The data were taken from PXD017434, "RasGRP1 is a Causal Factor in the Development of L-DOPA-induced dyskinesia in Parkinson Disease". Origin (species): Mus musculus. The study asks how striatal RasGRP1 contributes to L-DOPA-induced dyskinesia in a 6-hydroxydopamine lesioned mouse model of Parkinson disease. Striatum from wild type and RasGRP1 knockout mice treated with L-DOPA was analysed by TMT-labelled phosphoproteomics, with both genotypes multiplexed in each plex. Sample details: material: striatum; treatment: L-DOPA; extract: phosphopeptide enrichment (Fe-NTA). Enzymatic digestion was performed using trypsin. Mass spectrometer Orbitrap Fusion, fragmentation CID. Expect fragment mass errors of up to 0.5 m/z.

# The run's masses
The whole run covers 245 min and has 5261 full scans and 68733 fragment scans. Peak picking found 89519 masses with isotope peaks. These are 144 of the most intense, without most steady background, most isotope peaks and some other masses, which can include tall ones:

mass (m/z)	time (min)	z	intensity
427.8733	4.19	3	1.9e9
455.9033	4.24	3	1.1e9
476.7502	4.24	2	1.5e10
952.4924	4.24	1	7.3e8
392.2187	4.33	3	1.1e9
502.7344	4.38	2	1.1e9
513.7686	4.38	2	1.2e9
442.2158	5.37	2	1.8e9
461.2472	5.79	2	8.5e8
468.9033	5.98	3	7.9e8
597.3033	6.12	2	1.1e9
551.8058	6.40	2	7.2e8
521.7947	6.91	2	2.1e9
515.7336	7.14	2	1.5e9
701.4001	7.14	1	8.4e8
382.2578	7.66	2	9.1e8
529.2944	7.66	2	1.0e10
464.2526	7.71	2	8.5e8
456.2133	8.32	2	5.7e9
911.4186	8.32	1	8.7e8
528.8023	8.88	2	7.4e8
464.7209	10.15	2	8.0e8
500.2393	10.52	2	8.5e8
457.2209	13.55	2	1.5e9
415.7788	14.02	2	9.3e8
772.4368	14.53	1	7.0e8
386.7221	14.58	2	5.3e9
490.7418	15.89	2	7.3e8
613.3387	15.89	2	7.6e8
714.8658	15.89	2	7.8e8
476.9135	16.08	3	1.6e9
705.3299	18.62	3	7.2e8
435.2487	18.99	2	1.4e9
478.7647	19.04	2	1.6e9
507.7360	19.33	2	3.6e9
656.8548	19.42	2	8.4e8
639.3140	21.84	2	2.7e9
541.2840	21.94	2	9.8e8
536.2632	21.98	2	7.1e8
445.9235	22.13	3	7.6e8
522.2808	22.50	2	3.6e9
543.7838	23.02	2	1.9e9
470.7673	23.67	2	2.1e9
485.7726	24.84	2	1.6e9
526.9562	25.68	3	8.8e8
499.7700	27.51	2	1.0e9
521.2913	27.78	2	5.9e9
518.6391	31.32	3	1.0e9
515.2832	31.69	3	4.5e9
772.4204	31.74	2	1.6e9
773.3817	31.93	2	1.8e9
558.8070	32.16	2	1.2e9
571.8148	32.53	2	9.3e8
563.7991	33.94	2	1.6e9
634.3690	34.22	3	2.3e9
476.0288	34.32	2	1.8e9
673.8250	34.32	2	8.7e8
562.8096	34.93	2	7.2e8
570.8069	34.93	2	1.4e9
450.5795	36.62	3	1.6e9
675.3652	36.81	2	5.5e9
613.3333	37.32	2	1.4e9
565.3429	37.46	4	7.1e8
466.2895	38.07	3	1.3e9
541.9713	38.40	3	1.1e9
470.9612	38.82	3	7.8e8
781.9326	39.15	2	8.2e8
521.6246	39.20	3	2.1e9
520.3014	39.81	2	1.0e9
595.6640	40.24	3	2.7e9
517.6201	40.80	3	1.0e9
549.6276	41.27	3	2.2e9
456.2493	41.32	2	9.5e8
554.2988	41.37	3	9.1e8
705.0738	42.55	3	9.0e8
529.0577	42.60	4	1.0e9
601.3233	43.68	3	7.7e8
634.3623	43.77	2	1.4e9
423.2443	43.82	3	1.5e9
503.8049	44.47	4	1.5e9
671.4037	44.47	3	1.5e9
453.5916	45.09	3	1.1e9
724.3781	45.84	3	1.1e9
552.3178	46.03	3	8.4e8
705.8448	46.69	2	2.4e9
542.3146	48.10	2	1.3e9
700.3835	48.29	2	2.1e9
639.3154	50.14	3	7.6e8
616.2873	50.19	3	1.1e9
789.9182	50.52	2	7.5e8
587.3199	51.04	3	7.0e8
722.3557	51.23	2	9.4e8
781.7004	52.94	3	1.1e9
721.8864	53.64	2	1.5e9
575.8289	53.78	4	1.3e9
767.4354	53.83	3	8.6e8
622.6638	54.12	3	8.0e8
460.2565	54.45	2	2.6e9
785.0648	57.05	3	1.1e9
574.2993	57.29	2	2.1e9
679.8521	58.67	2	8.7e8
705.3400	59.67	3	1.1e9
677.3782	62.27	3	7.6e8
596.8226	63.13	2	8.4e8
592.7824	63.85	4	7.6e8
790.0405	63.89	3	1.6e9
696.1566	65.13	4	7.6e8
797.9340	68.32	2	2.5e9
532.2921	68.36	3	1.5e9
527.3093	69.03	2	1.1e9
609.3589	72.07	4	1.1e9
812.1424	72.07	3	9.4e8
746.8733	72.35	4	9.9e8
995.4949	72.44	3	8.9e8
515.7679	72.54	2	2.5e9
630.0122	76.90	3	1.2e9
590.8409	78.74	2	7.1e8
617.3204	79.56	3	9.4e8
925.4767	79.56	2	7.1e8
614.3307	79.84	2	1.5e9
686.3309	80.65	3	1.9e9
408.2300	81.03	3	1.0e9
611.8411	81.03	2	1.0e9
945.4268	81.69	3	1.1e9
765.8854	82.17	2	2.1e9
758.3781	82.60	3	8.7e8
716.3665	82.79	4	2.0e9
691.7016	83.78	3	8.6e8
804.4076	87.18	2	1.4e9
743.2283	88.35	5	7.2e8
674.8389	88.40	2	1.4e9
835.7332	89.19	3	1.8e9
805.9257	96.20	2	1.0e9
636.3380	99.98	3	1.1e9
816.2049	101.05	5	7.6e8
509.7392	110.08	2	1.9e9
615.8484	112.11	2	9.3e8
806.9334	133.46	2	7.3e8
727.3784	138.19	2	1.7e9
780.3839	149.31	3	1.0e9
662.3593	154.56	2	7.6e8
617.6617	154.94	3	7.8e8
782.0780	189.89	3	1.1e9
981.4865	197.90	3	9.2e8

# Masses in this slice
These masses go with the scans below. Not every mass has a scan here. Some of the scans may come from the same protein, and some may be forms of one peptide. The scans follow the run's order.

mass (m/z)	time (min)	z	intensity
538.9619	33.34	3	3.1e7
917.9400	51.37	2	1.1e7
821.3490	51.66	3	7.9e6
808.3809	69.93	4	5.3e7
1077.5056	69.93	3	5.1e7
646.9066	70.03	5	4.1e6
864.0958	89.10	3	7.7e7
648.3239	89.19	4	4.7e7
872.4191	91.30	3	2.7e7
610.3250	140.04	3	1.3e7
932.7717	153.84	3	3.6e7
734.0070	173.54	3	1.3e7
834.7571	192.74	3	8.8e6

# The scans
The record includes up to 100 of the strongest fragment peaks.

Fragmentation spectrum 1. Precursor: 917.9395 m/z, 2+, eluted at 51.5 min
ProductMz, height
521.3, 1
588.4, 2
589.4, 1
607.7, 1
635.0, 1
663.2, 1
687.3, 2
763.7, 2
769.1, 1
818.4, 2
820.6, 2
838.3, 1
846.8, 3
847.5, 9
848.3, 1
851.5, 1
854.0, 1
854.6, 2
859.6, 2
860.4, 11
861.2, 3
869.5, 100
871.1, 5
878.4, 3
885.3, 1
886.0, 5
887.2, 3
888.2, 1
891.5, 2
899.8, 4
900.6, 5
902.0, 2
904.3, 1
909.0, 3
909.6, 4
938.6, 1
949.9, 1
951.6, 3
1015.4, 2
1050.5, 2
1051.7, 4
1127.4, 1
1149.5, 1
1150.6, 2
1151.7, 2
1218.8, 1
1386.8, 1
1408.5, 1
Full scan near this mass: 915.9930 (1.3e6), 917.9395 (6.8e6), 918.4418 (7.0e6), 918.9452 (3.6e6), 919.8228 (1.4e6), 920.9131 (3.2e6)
Fragment matches: 909.0 -> precursor-18^2, 588.4 -> b4-98, 589.4 -> b4-98+i
Shortlist:
1. [TMT6plex]-TSTS[Phospho]VTSVNQASTSR (possible, 55%)
2. [TMT6plex]-TS[Phospho]TSVTSVNQASTSR (unlikely, 15%)
3. [TMT6plex]-TST[Phospho]SVTSVNQASTSR (unlikely, 10%)
4. [TMT6plex]-T[Phospho]STSVTSVNQASTSR (unlikely, 5%)
Positional isomers that this scan does not fully resolve.

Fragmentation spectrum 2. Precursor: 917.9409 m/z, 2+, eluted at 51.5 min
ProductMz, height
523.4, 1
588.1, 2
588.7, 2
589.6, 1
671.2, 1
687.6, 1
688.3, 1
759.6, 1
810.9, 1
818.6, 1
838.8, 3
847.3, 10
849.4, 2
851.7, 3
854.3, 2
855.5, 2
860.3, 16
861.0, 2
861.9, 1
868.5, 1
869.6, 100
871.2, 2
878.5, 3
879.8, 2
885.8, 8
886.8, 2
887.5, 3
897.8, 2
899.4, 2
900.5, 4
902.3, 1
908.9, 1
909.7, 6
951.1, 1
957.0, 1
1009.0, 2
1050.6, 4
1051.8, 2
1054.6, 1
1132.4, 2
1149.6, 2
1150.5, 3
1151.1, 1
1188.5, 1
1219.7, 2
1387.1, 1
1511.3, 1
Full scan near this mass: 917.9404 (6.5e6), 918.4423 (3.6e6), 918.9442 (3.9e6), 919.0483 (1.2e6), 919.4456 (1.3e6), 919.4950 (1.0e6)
Fragment matches: 1050.6 -> y10, 588.1 -> b4-98, 1132.4 -> y11-17, 1051.8 -> y10+i
Shortlist:
1. [TMT6plex]-TS[Phospho]TSVTSVNQASTSR (unlikely, 25%)
2. [TMT6plex]-TSTS[Phospho]VTSVNQASTSR (unlikely, 20%)
3. [TMT6plex]-TST[Phospho]SVTSVNQASTSR (unlikely, 10%)
4. [TMT6plex]-T[Phospho]STSVTSVNQASTSR (unlikely, 5%)
5. other (possible, 40%)
Positional isomers that this scan does not fully resolve.

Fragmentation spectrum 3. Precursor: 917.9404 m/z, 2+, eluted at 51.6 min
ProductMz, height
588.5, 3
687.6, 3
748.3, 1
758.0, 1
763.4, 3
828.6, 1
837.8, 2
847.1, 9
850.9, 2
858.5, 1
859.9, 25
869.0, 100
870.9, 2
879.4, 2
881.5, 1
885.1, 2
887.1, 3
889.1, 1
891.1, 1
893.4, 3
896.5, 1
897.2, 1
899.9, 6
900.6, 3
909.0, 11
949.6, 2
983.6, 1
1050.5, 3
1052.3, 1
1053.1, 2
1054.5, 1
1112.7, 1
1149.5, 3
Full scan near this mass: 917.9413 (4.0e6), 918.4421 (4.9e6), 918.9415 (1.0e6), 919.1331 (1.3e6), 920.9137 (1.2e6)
Fragment matches: 869.0 -> precursor-98^2, 909.0 -> precursor-18^2, 687.6 -> b5-98, 1050.5 -> y10, 588.5 -> b4-98, 763.4 -> y7, 1149.5 -> y11, 949.6 -> y9
Shortlist:
1. [TMT6plex]-TSTS[Phospho]VTSVNQASTSR (unlikely, 35%)
2. [TMT6plex]-TS[Phospho]TSVTSVNQASTSR (unlikely, 30%)
3. [TMT6plex]-TST[Phospho]SVTSVNQASTSR (unlikely, 15%)
4. [TMT6plex]-T[Phospho]STSVTSVNQASTSR (unlikely, 10%)
Positional isomers that this scan does not fully resolve.

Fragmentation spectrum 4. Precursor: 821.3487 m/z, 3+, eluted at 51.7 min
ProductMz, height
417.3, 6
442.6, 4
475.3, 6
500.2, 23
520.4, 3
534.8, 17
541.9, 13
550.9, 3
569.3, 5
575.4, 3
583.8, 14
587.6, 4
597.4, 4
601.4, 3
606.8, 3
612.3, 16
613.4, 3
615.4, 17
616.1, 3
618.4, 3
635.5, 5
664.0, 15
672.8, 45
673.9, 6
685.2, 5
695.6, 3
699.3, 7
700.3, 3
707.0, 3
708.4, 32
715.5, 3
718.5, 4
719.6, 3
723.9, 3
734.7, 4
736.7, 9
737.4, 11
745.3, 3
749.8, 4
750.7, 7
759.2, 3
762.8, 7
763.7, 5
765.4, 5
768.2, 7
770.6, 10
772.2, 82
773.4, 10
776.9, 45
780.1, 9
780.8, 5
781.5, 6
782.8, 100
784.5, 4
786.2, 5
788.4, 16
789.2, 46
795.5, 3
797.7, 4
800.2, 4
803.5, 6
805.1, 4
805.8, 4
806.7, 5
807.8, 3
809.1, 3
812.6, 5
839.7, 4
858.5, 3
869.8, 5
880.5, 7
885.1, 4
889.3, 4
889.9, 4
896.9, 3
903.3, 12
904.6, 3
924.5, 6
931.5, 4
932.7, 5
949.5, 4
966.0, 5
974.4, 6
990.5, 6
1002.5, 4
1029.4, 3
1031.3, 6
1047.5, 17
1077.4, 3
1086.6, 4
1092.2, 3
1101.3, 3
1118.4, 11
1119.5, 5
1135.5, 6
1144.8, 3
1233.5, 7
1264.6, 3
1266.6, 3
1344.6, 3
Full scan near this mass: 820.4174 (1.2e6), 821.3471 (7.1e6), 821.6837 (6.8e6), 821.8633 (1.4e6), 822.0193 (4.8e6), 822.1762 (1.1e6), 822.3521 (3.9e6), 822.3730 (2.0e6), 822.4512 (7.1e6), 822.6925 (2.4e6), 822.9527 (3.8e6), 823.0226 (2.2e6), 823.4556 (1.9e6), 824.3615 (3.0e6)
Fragment matches: 789.2 -> precursor-98^3, 672.8 -> b11^2, 708.4 -> b12^2, 500.2 -> y4-98 or b8^2, 1047.5 -> y9, 615.4 -> b10^2, 612.3 -> b4, 664.0 -> b11-18^2, 541.9 -> b9-18^2, 903.3 -> y7, 1118.4 -> y10, 736.7 -> b13^2, 699.3 -> b5, 1233.5 -> y11, 990.5 -> y8, 417.3 -> y3, 974.4 -> b18-98^2, 1119.5 -> y10+i, 949.5 -> y9-98, 1344.6 -> b11, 700.3 -> b5+i, 613.4 -> b4+i, 1264.6 -> y12-98
Shortlist:
1. [TMT6plex]-SASHSGQDTEDAGSSMST[Phospho]LER (possible, 60%)
2. [TMT6plex]-SASHSGQDTEDAGSSMS[Phospho]TLER (unlikely, 35%)
Positional isomers that this scan does not fully resolve.

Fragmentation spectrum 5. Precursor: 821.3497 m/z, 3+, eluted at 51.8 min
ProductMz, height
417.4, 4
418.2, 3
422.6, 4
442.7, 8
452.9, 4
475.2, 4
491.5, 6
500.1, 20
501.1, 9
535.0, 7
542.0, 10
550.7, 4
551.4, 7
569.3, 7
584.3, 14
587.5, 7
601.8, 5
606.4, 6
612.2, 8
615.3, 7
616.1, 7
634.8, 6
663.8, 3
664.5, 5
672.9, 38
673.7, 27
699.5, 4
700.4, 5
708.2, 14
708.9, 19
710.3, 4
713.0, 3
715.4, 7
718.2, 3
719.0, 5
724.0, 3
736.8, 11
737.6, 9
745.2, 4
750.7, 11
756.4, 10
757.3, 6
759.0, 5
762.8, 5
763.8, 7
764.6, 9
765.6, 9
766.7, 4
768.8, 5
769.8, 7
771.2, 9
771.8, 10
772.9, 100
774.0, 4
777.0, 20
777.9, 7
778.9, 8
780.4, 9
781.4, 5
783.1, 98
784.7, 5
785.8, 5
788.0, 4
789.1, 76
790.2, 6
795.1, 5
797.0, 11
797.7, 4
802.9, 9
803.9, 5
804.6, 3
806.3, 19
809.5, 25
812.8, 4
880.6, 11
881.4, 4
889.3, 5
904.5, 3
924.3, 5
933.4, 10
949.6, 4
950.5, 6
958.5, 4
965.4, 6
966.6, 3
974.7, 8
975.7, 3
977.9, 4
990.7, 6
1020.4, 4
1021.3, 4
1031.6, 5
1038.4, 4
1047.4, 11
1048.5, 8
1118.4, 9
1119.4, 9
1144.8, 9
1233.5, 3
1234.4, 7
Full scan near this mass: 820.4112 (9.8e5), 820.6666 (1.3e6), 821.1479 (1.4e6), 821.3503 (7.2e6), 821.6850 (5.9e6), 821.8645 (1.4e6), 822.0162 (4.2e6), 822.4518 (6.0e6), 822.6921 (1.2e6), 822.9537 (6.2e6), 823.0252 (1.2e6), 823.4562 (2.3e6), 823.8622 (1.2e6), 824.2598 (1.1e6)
Fragment matches: 789.1 -> precursor-98^3, 672.9 -> b11^2, 500.1 -> b8^2 or y4-18, 708.2 -> b12^2, 584.3 -> a4, 736.8 -> b13^2, 880.6 -> b16-18^2, 1047.4 -> y9, 756.4 -> b6, 780.4 -> b14^2, 1118.4 -> y10, 1144.8 -> b20^2, 1048.5 -> y9+i, 974.7 -> b18-98^2, 587.5 -> y5-98, 757.3 -> b6+i, 1233.5 -> y11
Shortlist:
1. [TMT6plex]-SASHSGQDTEDAGSSMS[Phospho]TLER (possible, 55%)
2. [TMT6plex]-SASHSGQDTEDAGSSMST[Phospho]LER (unlikely, 35%)
3. [TMT6plex]-SASHSGQDTEDAGSS[Phospho]MSTLER (unlikely, 5%)
Positional isomers that this scan does not fully resolve.

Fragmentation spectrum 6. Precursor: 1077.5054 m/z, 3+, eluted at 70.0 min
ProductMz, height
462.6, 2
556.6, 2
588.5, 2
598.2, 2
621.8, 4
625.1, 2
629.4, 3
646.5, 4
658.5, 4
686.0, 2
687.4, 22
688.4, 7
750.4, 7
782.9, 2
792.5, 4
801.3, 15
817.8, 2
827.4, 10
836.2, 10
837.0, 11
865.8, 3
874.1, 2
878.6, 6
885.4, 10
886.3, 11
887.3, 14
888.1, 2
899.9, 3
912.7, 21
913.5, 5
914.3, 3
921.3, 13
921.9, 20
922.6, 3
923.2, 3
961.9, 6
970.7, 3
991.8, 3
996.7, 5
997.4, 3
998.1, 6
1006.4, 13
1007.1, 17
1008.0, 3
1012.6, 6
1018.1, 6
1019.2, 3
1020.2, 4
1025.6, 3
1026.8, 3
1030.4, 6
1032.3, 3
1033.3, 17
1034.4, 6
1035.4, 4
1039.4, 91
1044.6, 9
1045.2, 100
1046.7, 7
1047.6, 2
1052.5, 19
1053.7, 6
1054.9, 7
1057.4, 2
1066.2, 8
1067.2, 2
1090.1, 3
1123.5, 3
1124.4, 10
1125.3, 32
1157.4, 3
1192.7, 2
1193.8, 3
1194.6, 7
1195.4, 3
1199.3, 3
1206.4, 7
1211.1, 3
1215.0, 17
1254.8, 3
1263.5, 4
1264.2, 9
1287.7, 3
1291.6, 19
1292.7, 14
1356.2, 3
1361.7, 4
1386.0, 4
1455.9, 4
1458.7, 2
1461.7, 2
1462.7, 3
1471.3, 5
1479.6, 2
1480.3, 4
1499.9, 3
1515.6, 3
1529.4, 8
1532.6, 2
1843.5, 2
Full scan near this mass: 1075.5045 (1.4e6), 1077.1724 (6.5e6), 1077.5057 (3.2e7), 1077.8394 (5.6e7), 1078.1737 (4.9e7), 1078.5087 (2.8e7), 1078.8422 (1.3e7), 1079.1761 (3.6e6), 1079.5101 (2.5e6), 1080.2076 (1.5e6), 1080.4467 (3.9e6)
Fragment matches: 1045.2 -> precursor-98^3, 687.4 -> y6, 921.9 -> b14-98^2 or y17-18^2, 1052.5 -> y9, 1291.6 -> y12, 801.3 -> b11^2, 1292.7 -> y12+i, 887.3 -> b13^2, 885.4 -> y8, 1124.4 -> b18-98^2, 1194.6 -> y11, 688.4 -> y6+i, 1053.7 -> y9+i, 658.5 -> b2, 1195.4 -> y11+i, 1090.1 -> b17^2, 1123.5 -> y10, 1499.9 -> b10, 1479.6 -> b25-98^2, 1461.7 -> y14-98, 1458.7 -> y13, 1532.6 -> y15-98
Shortlist:
1. [TMT6plex]-AK[TMT6plex]PAAQSEEETATS[Phospho]PAAS[Phospho]PTPQSAER (probable, 90%)
2. [TMT6plex]-AK[TMT6plex]PAAQSEEETATS[Phospho]PAASPT[Phospho]PQSAER (unlikely, 5%)
Positional isomers that this scan does not fully resolve.

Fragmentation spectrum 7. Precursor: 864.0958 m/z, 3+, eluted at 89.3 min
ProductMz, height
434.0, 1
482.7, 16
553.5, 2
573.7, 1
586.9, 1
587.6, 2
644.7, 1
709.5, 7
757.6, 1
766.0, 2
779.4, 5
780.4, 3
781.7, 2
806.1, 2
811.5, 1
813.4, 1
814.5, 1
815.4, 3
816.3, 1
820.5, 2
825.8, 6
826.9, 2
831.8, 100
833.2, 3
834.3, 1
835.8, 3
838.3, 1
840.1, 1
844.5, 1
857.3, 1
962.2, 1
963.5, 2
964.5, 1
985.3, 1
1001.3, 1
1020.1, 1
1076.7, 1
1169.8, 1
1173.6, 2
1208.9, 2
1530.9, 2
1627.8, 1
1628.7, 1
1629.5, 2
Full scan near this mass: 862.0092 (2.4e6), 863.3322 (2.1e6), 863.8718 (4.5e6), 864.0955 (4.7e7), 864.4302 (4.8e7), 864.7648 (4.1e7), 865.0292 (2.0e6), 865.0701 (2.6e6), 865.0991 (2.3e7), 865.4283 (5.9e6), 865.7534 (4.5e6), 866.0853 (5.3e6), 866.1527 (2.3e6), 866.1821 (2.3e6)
Fragment matches: 831.8 -> precursor-98^3, 482.7 -> b4^2, 779.4 -> y6, 1208.9 -> b16^2
Shortlist:
1. [TMT6plex]-TC[Carbamidomethyl]K[TMT6plex]DPIEDINS[Phospho]PEHIQR (confident, 98%)

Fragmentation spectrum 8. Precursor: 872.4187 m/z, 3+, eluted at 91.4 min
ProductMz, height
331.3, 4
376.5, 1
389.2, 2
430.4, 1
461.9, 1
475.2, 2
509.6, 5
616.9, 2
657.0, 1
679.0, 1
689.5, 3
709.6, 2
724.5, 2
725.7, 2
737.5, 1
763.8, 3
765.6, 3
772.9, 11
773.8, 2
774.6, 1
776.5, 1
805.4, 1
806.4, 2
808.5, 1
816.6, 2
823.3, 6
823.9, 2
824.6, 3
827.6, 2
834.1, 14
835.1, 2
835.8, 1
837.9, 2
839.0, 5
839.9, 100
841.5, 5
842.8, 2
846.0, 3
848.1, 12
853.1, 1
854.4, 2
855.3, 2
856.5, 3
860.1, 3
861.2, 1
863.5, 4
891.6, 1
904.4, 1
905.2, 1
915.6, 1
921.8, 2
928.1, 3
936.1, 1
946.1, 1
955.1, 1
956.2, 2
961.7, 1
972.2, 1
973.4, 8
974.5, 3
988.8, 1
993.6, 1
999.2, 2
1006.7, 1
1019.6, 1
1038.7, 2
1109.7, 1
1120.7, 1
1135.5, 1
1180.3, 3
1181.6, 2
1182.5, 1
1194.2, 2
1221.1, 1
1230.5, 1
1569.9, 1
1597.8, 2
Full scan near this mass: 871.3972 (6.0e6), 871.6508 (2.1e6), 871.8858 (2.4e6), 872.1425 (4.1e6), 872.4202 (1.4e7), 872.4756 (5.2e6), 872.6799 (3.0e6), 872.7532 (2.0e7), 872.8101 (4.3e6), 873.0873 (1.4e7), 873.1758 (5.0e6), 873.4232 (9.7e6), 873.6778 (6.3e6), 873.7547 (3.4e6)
Fragment matches: 839.9 -> precursor-98^3, 772.9 -> y11^2, 973.4 -> b7-98, 331.3 -> y3^2, 689.5 -> b4, 856.5 -> y12^2, 974.5 -> b7-98+i
Shortlist:
1. [TMT6plex]-MQAESQS[Phospho]PTNVDLEDK[TMT6plex]ER (probable, 90%)
2. [TMT6plex]-MQAES[Phospho]QSPTNVDLEDK[TMT6plex]ER (unlikely, 5%)
Positional isomers that this scan does not fully resolve.

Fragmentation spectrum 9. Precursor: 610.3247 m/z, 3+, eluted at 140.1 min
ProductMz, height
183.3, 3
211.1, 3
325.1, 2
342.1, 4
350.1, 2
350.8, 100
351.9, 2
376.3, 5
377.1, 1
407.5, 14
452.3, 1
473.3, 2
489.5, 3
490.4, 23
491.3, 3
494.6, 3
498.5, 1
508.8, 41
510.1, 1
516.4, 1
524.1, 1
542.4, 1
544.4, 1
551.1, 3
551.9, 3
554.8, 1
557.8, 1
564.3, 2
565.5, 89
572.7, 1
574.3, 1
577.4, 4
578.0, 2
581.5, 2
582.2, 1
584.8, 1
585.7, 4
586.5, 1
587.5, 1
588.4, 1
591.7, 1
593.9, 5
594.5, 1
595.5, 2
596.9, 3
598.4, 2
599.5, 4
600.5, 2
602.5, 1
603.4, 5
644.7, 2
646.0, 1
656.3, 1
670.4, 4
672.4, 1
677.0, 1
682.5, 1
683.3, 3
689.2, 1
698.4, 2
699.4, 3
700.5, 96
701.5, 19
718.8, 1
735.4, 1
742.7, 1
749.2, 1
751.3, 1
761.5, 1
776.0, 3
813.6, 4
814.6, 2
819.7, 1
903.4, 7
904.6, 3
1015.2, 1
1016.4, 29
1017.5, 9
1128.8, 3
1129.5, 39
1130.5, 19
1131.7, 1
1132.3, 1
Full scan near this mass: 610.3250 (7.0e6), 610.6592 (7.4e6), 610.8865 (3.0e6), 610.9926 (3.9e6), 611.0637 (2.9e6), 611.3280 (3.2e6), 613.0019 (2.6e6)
Fragment matches: 350.8 -> y4^2, 700.5 -> y4, 565.5 -> b8^2, 508.8 -> b7^2, 1129.5 -> b8, 1016.4 -> b7, 490.4 -> y2, 1130.5 -> b8+i, 701.5 -> y4+i, 407.5 -> y5^2, 1017.5 -> b7+i, 903.4 -> b6, 603.4 -> y3, 376.3 -> y1, 670.4 -> b10^2, 813.6 -> y5, 683.3 -> b4, 491.3 -> y2+i, 473.3 -> y2-17, 814.6 -> y5+i, 377.1 -> y1+i
Shortlist:
1. [TMT6plex]-GNS[Phospho]DGYIIPINK[TMT6plex] (possible, 50%)
2. [TMT6plex]-GNSDGY[Phospho]IIPINK[TMT6plex] (possible, 50%)
Positional isomers that this scan does not fully resolve.

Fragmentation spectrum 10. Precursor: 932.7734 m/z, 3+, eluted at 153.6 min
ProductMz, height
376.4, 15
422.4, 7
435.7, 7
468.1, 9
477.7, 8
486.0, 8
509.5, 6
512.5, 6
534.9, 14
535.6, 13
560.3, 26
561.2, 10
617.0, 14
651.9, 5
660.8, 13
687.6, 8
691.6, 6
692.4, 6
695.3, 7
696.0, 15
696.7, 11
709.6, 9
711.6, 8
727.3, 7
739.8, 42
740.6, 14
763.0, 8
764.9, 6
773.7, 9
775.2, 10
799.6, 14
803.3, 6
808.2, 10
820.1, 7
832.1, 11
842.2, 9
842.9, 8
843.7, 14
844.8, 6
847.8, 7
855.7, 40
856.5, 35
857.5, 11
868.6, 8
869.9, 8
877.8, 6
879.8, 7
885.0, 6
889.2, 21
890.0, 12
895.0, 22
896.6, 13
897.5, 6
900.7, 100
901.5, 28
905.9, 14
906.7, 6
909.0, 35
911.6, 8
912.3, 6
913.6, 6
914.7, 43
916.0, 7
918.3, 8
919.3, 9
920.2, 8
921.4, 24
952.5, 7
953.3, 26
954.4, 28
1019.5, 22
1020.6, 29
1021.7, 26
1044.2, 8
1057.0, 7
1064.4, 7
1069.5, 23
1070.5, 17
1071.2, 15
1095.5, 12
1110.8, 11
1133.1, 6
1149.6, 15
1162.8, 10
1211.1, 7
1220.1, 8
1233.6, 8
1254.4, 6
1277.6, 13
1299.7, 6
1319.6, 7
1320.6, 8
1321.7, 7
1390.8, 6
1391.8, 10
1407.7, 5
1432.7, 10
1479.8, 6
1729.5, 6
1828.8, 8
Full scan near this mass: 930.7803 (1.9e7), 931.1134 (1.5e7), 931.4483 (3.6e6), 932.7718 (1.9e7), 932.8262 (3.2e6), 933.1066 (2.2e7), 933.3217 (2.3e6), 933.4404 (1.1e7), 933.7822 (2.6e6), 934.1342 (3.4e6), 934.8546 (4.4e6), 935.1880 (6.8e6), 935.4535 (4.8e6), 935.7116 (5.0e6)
Fragment matches: 739.8 -> b11^2, 855.7 -> b13-18^2, 953.3 -> y6-17, 560.3 -> y3, 1069.5 -> y7, 1019.5 -> b7, 889.2 -> y13^2, 1070.5 -> y7+i, 696.0 -> b10^2, 376.4 -> y1, 617.0 -> y8^2, 561.2 -> y3+i, 842.2 -> y5, 1320.6 -> y9+i, 727.3 -> y4, 1319.6 -> y9, 952.5 -> y6-18, 1390.8 -> b10
Shortlist:
1. [TMT6plex]-EFGEDLVEQNSSYVQDS[Phospho]PSK[TMT6plex] (confident, 99%)

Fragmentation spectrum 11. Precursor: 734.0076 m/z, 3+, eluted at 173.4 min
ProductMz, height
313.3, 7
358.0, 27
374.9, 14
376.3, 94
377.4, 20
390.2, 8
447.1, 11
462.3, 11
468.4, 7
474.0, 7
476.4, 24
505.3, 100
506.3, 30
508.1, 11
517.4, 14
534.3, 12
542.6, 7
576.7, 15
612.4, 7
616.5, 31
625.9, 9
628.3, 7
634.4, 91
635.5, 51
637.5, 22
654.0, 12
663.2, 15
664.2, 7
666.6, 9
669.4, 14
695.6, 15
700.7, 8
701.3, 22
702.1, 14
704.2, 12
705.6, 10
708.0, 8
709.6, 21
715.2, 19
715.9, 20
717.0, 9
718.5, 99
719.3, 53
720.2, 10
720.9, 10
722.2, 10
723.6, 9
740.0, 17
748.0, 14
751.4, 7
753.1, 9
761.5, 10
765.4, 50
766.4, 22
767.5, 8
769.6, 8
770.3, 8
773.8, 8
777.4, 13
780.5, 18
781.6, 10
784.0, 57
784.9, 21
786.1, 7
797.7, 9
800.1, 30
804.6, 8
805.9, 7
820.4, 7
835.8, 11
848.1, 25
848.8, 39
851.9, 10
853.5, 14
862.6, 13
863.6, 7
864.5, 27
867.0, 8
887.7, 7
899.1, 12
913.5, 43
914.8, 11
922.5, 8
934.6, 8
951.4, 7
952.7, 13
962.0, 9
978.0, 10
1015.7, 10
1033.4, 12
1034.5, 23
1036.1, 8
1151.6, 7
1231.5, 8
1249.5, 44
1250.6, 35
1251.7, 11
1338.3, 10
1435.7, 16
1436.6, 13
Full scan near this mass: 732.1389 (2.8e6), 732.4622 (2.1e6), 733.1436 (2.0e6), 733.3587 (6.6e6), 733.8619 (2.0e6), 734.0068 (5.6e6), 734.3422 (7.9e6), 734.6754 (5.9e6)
Fragment matches: 505.3 -> y2, 718.5 -> b9^2, 376.3 -> y1, 634.4 -> y3, 784.0 -> b10^2, 765.4 -> y4, 1249.5 -> b8, 848.8 -> b11^2, 1250.6 -> b8+i, 616.5 -> b8-18^2, 506.3 -> y2+i, 476.4 -> y5^2, 766.4 -> y4+i, 701.3 -> precursor-98^3, 377.4 -> y1+i, 1435.7 -> b9, 517.4 -> b6^2, 669.4 -> b9-98^2, 1436.6 -> b9+i, 1033.4 -> b6, 1231.5 -> b8-18, 951.4 -> y5, 751.4 -> b4-18, 468.4 -> b6-98^2, 1151.6 -> b8-98
Shortlist:
1. [TMT6plex]-QPS[Phospho]FTYSEWMEEK[TMT6plex] (likely, 75%)
2. [TMT6plex]-QPSFT[Phospho]YSEWMEEK[TMT6plex] (unlikely, 15%)
3. [TMT6plex]-QPSFTY[Phospho]SEWMEEK[TMT6plex] (unlikely, 10%)
Positional isomers that this scan does not fully resolve.

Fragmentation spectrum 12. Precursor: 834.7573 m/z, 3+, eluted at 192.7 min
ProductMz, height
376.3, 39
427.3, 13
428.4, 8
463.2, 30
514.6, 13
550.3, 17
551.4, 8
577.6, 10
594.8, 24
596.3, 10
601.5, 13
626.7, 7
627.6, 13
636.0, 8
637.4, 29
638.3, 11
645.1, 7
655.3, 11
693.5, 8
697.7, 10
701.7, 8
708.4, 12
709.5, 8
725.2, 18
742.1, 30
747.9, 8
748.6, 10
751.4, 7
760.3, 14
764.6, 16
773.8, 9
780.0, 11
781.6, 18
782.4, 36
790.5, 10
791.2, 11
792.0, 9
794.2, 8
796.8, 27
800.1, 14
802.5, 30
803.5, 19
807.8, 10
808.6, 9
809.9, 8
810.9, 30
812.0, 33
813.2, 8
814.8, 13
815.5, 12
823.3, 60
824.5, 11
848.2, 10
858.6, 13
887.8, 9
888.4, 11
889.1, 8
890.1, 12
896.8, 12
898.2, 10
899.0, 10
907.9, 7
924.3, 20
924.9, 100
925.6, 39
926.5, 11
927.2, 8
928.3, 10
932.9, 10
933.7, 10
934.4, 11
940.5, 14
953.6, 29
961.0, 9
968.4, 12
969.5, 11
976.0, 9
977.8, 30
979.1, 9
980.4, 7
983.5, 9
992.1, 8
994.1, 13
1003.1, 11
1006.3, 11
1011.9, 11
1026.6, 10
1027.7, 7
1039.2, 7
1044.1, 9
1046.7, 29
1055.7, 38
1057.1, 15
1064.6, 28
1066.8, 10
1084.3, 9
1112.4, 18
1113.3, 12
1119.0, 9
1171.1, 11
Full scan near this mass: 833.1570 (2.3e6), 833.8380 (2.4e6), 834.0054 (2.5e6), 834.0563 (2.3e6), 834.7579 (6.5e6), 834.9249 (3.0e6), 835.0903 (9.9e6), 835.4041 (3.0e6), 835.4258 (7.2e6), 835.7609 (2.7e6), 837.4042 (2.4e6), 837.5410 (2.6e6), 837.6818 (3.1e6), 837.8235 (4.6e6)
Fragment matches: 924.9 -> y15^2, 376.3 -> y1, 782.4 -> b13^2, 463.2 -> y2, 637.4 -> y4, 550.3 -> y3, 940.5 -> y7, 708.4 -> y5, 638.3 -> y4+i, 655.3 -> b5, 898.2 -> b15^2, 933.7 -> b16^2, 551.4 -> y3+i
Shortlist:
1. [TMT6plex]-SPPSGSQS[Phospho]LLEGIMTASSSK[TMT6plex] (likely, 70%)
2. [TMT6plex]-SPPSGS[Phospho]QSLLEGIMTASSSK[TMT6plex] (unlikely, 20%)
Positional isomers that this scan does not fully resolve.

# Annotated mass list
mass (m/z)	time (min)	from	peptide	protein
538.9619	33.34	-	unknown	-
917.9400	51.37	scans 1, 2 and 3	[TMT6plex]-TSTS[Phospho]VTSVNQASTSR (site uncertain)	Gabbr2
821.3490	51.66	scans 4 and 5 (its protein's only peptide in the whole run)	[TMT6plex]-SASHSGQDTEDAGSSMST[Phospho]LER (site uncertain)	Dcc (rests on one peptide)
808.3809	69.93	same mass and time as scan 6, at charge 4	[TMT6plex]-AK[TMT6plex]PAAQSEEETATS[Phospho]PAAS[Phospho]PTPQSAER (site uncertain)	Eif3b
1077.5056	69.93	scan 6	[TMT6plex]-AK[TMT6plex]PAAQSEEETATS[Phospho]PAAS[Phospho]PTPQSAER (site uncertain)	Eif3b
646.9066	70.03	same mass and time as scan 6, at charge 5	[TMT6plex]-AK[TMT6plex]PAAQSEEETATS[Phospho]PAAS[Phospho]PTPQSAER (site uncertain)	Eif3b
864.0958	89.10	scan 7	[TMT6plex]-TC[Carbamidomethyl]K[TMT6plex]DPIEDINS[Phospho]PEHIQR	Gabbr2
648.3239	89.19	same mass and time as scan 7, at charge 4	[TMT6plex]-TC[Carbamidomethyl]K[TMT6plex]DPIEDINS[Phospho]PEHIQR	Gabbr2
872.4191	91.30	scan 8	[TMT6plex]-MQAESQS[Phospho]PTNVDLEDK[TMT6plex]ER (site uncertain)	Tnks1bp1
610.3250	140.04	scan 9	[TMT6plex]-GNS[Phospho]DGYIIPINK[TMT6plex] (site uncertain)	Adgrl2
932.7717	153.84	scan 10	[TMT6plex]-EFGEDLVEQNSSYVQDS[Phospho]PSK[TMT6plex]	Rnmt
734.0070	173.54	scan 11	[TMT6plex]-QPS[Phospho]FTYSEWMEEK[TMT6plex] (site uncertain)	Ptpn5
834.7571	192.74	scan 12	[TMT6plex]-SPPSGSQS[Phospho]LLEGIMTASSSK[TMT6plex] (site uncertain)	Tnks1bp1

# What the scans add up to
- Scans 1, 3 and 7: 2 peptides of Gamma-aminobutyric acid type B receptor subunit 2 (Gabbr2, Q80T41). These scans cover residues 772-786 and 873-889 of its 940 residues. Scan 2 may belong here too.
- Scans 8 and 12: 2 peptides of 182 kDa tankyrase-1-binding protein (Tnks1bp1, P58871). These scans cover residues 1057-1074 and 1437-1456 of its 1720 residues.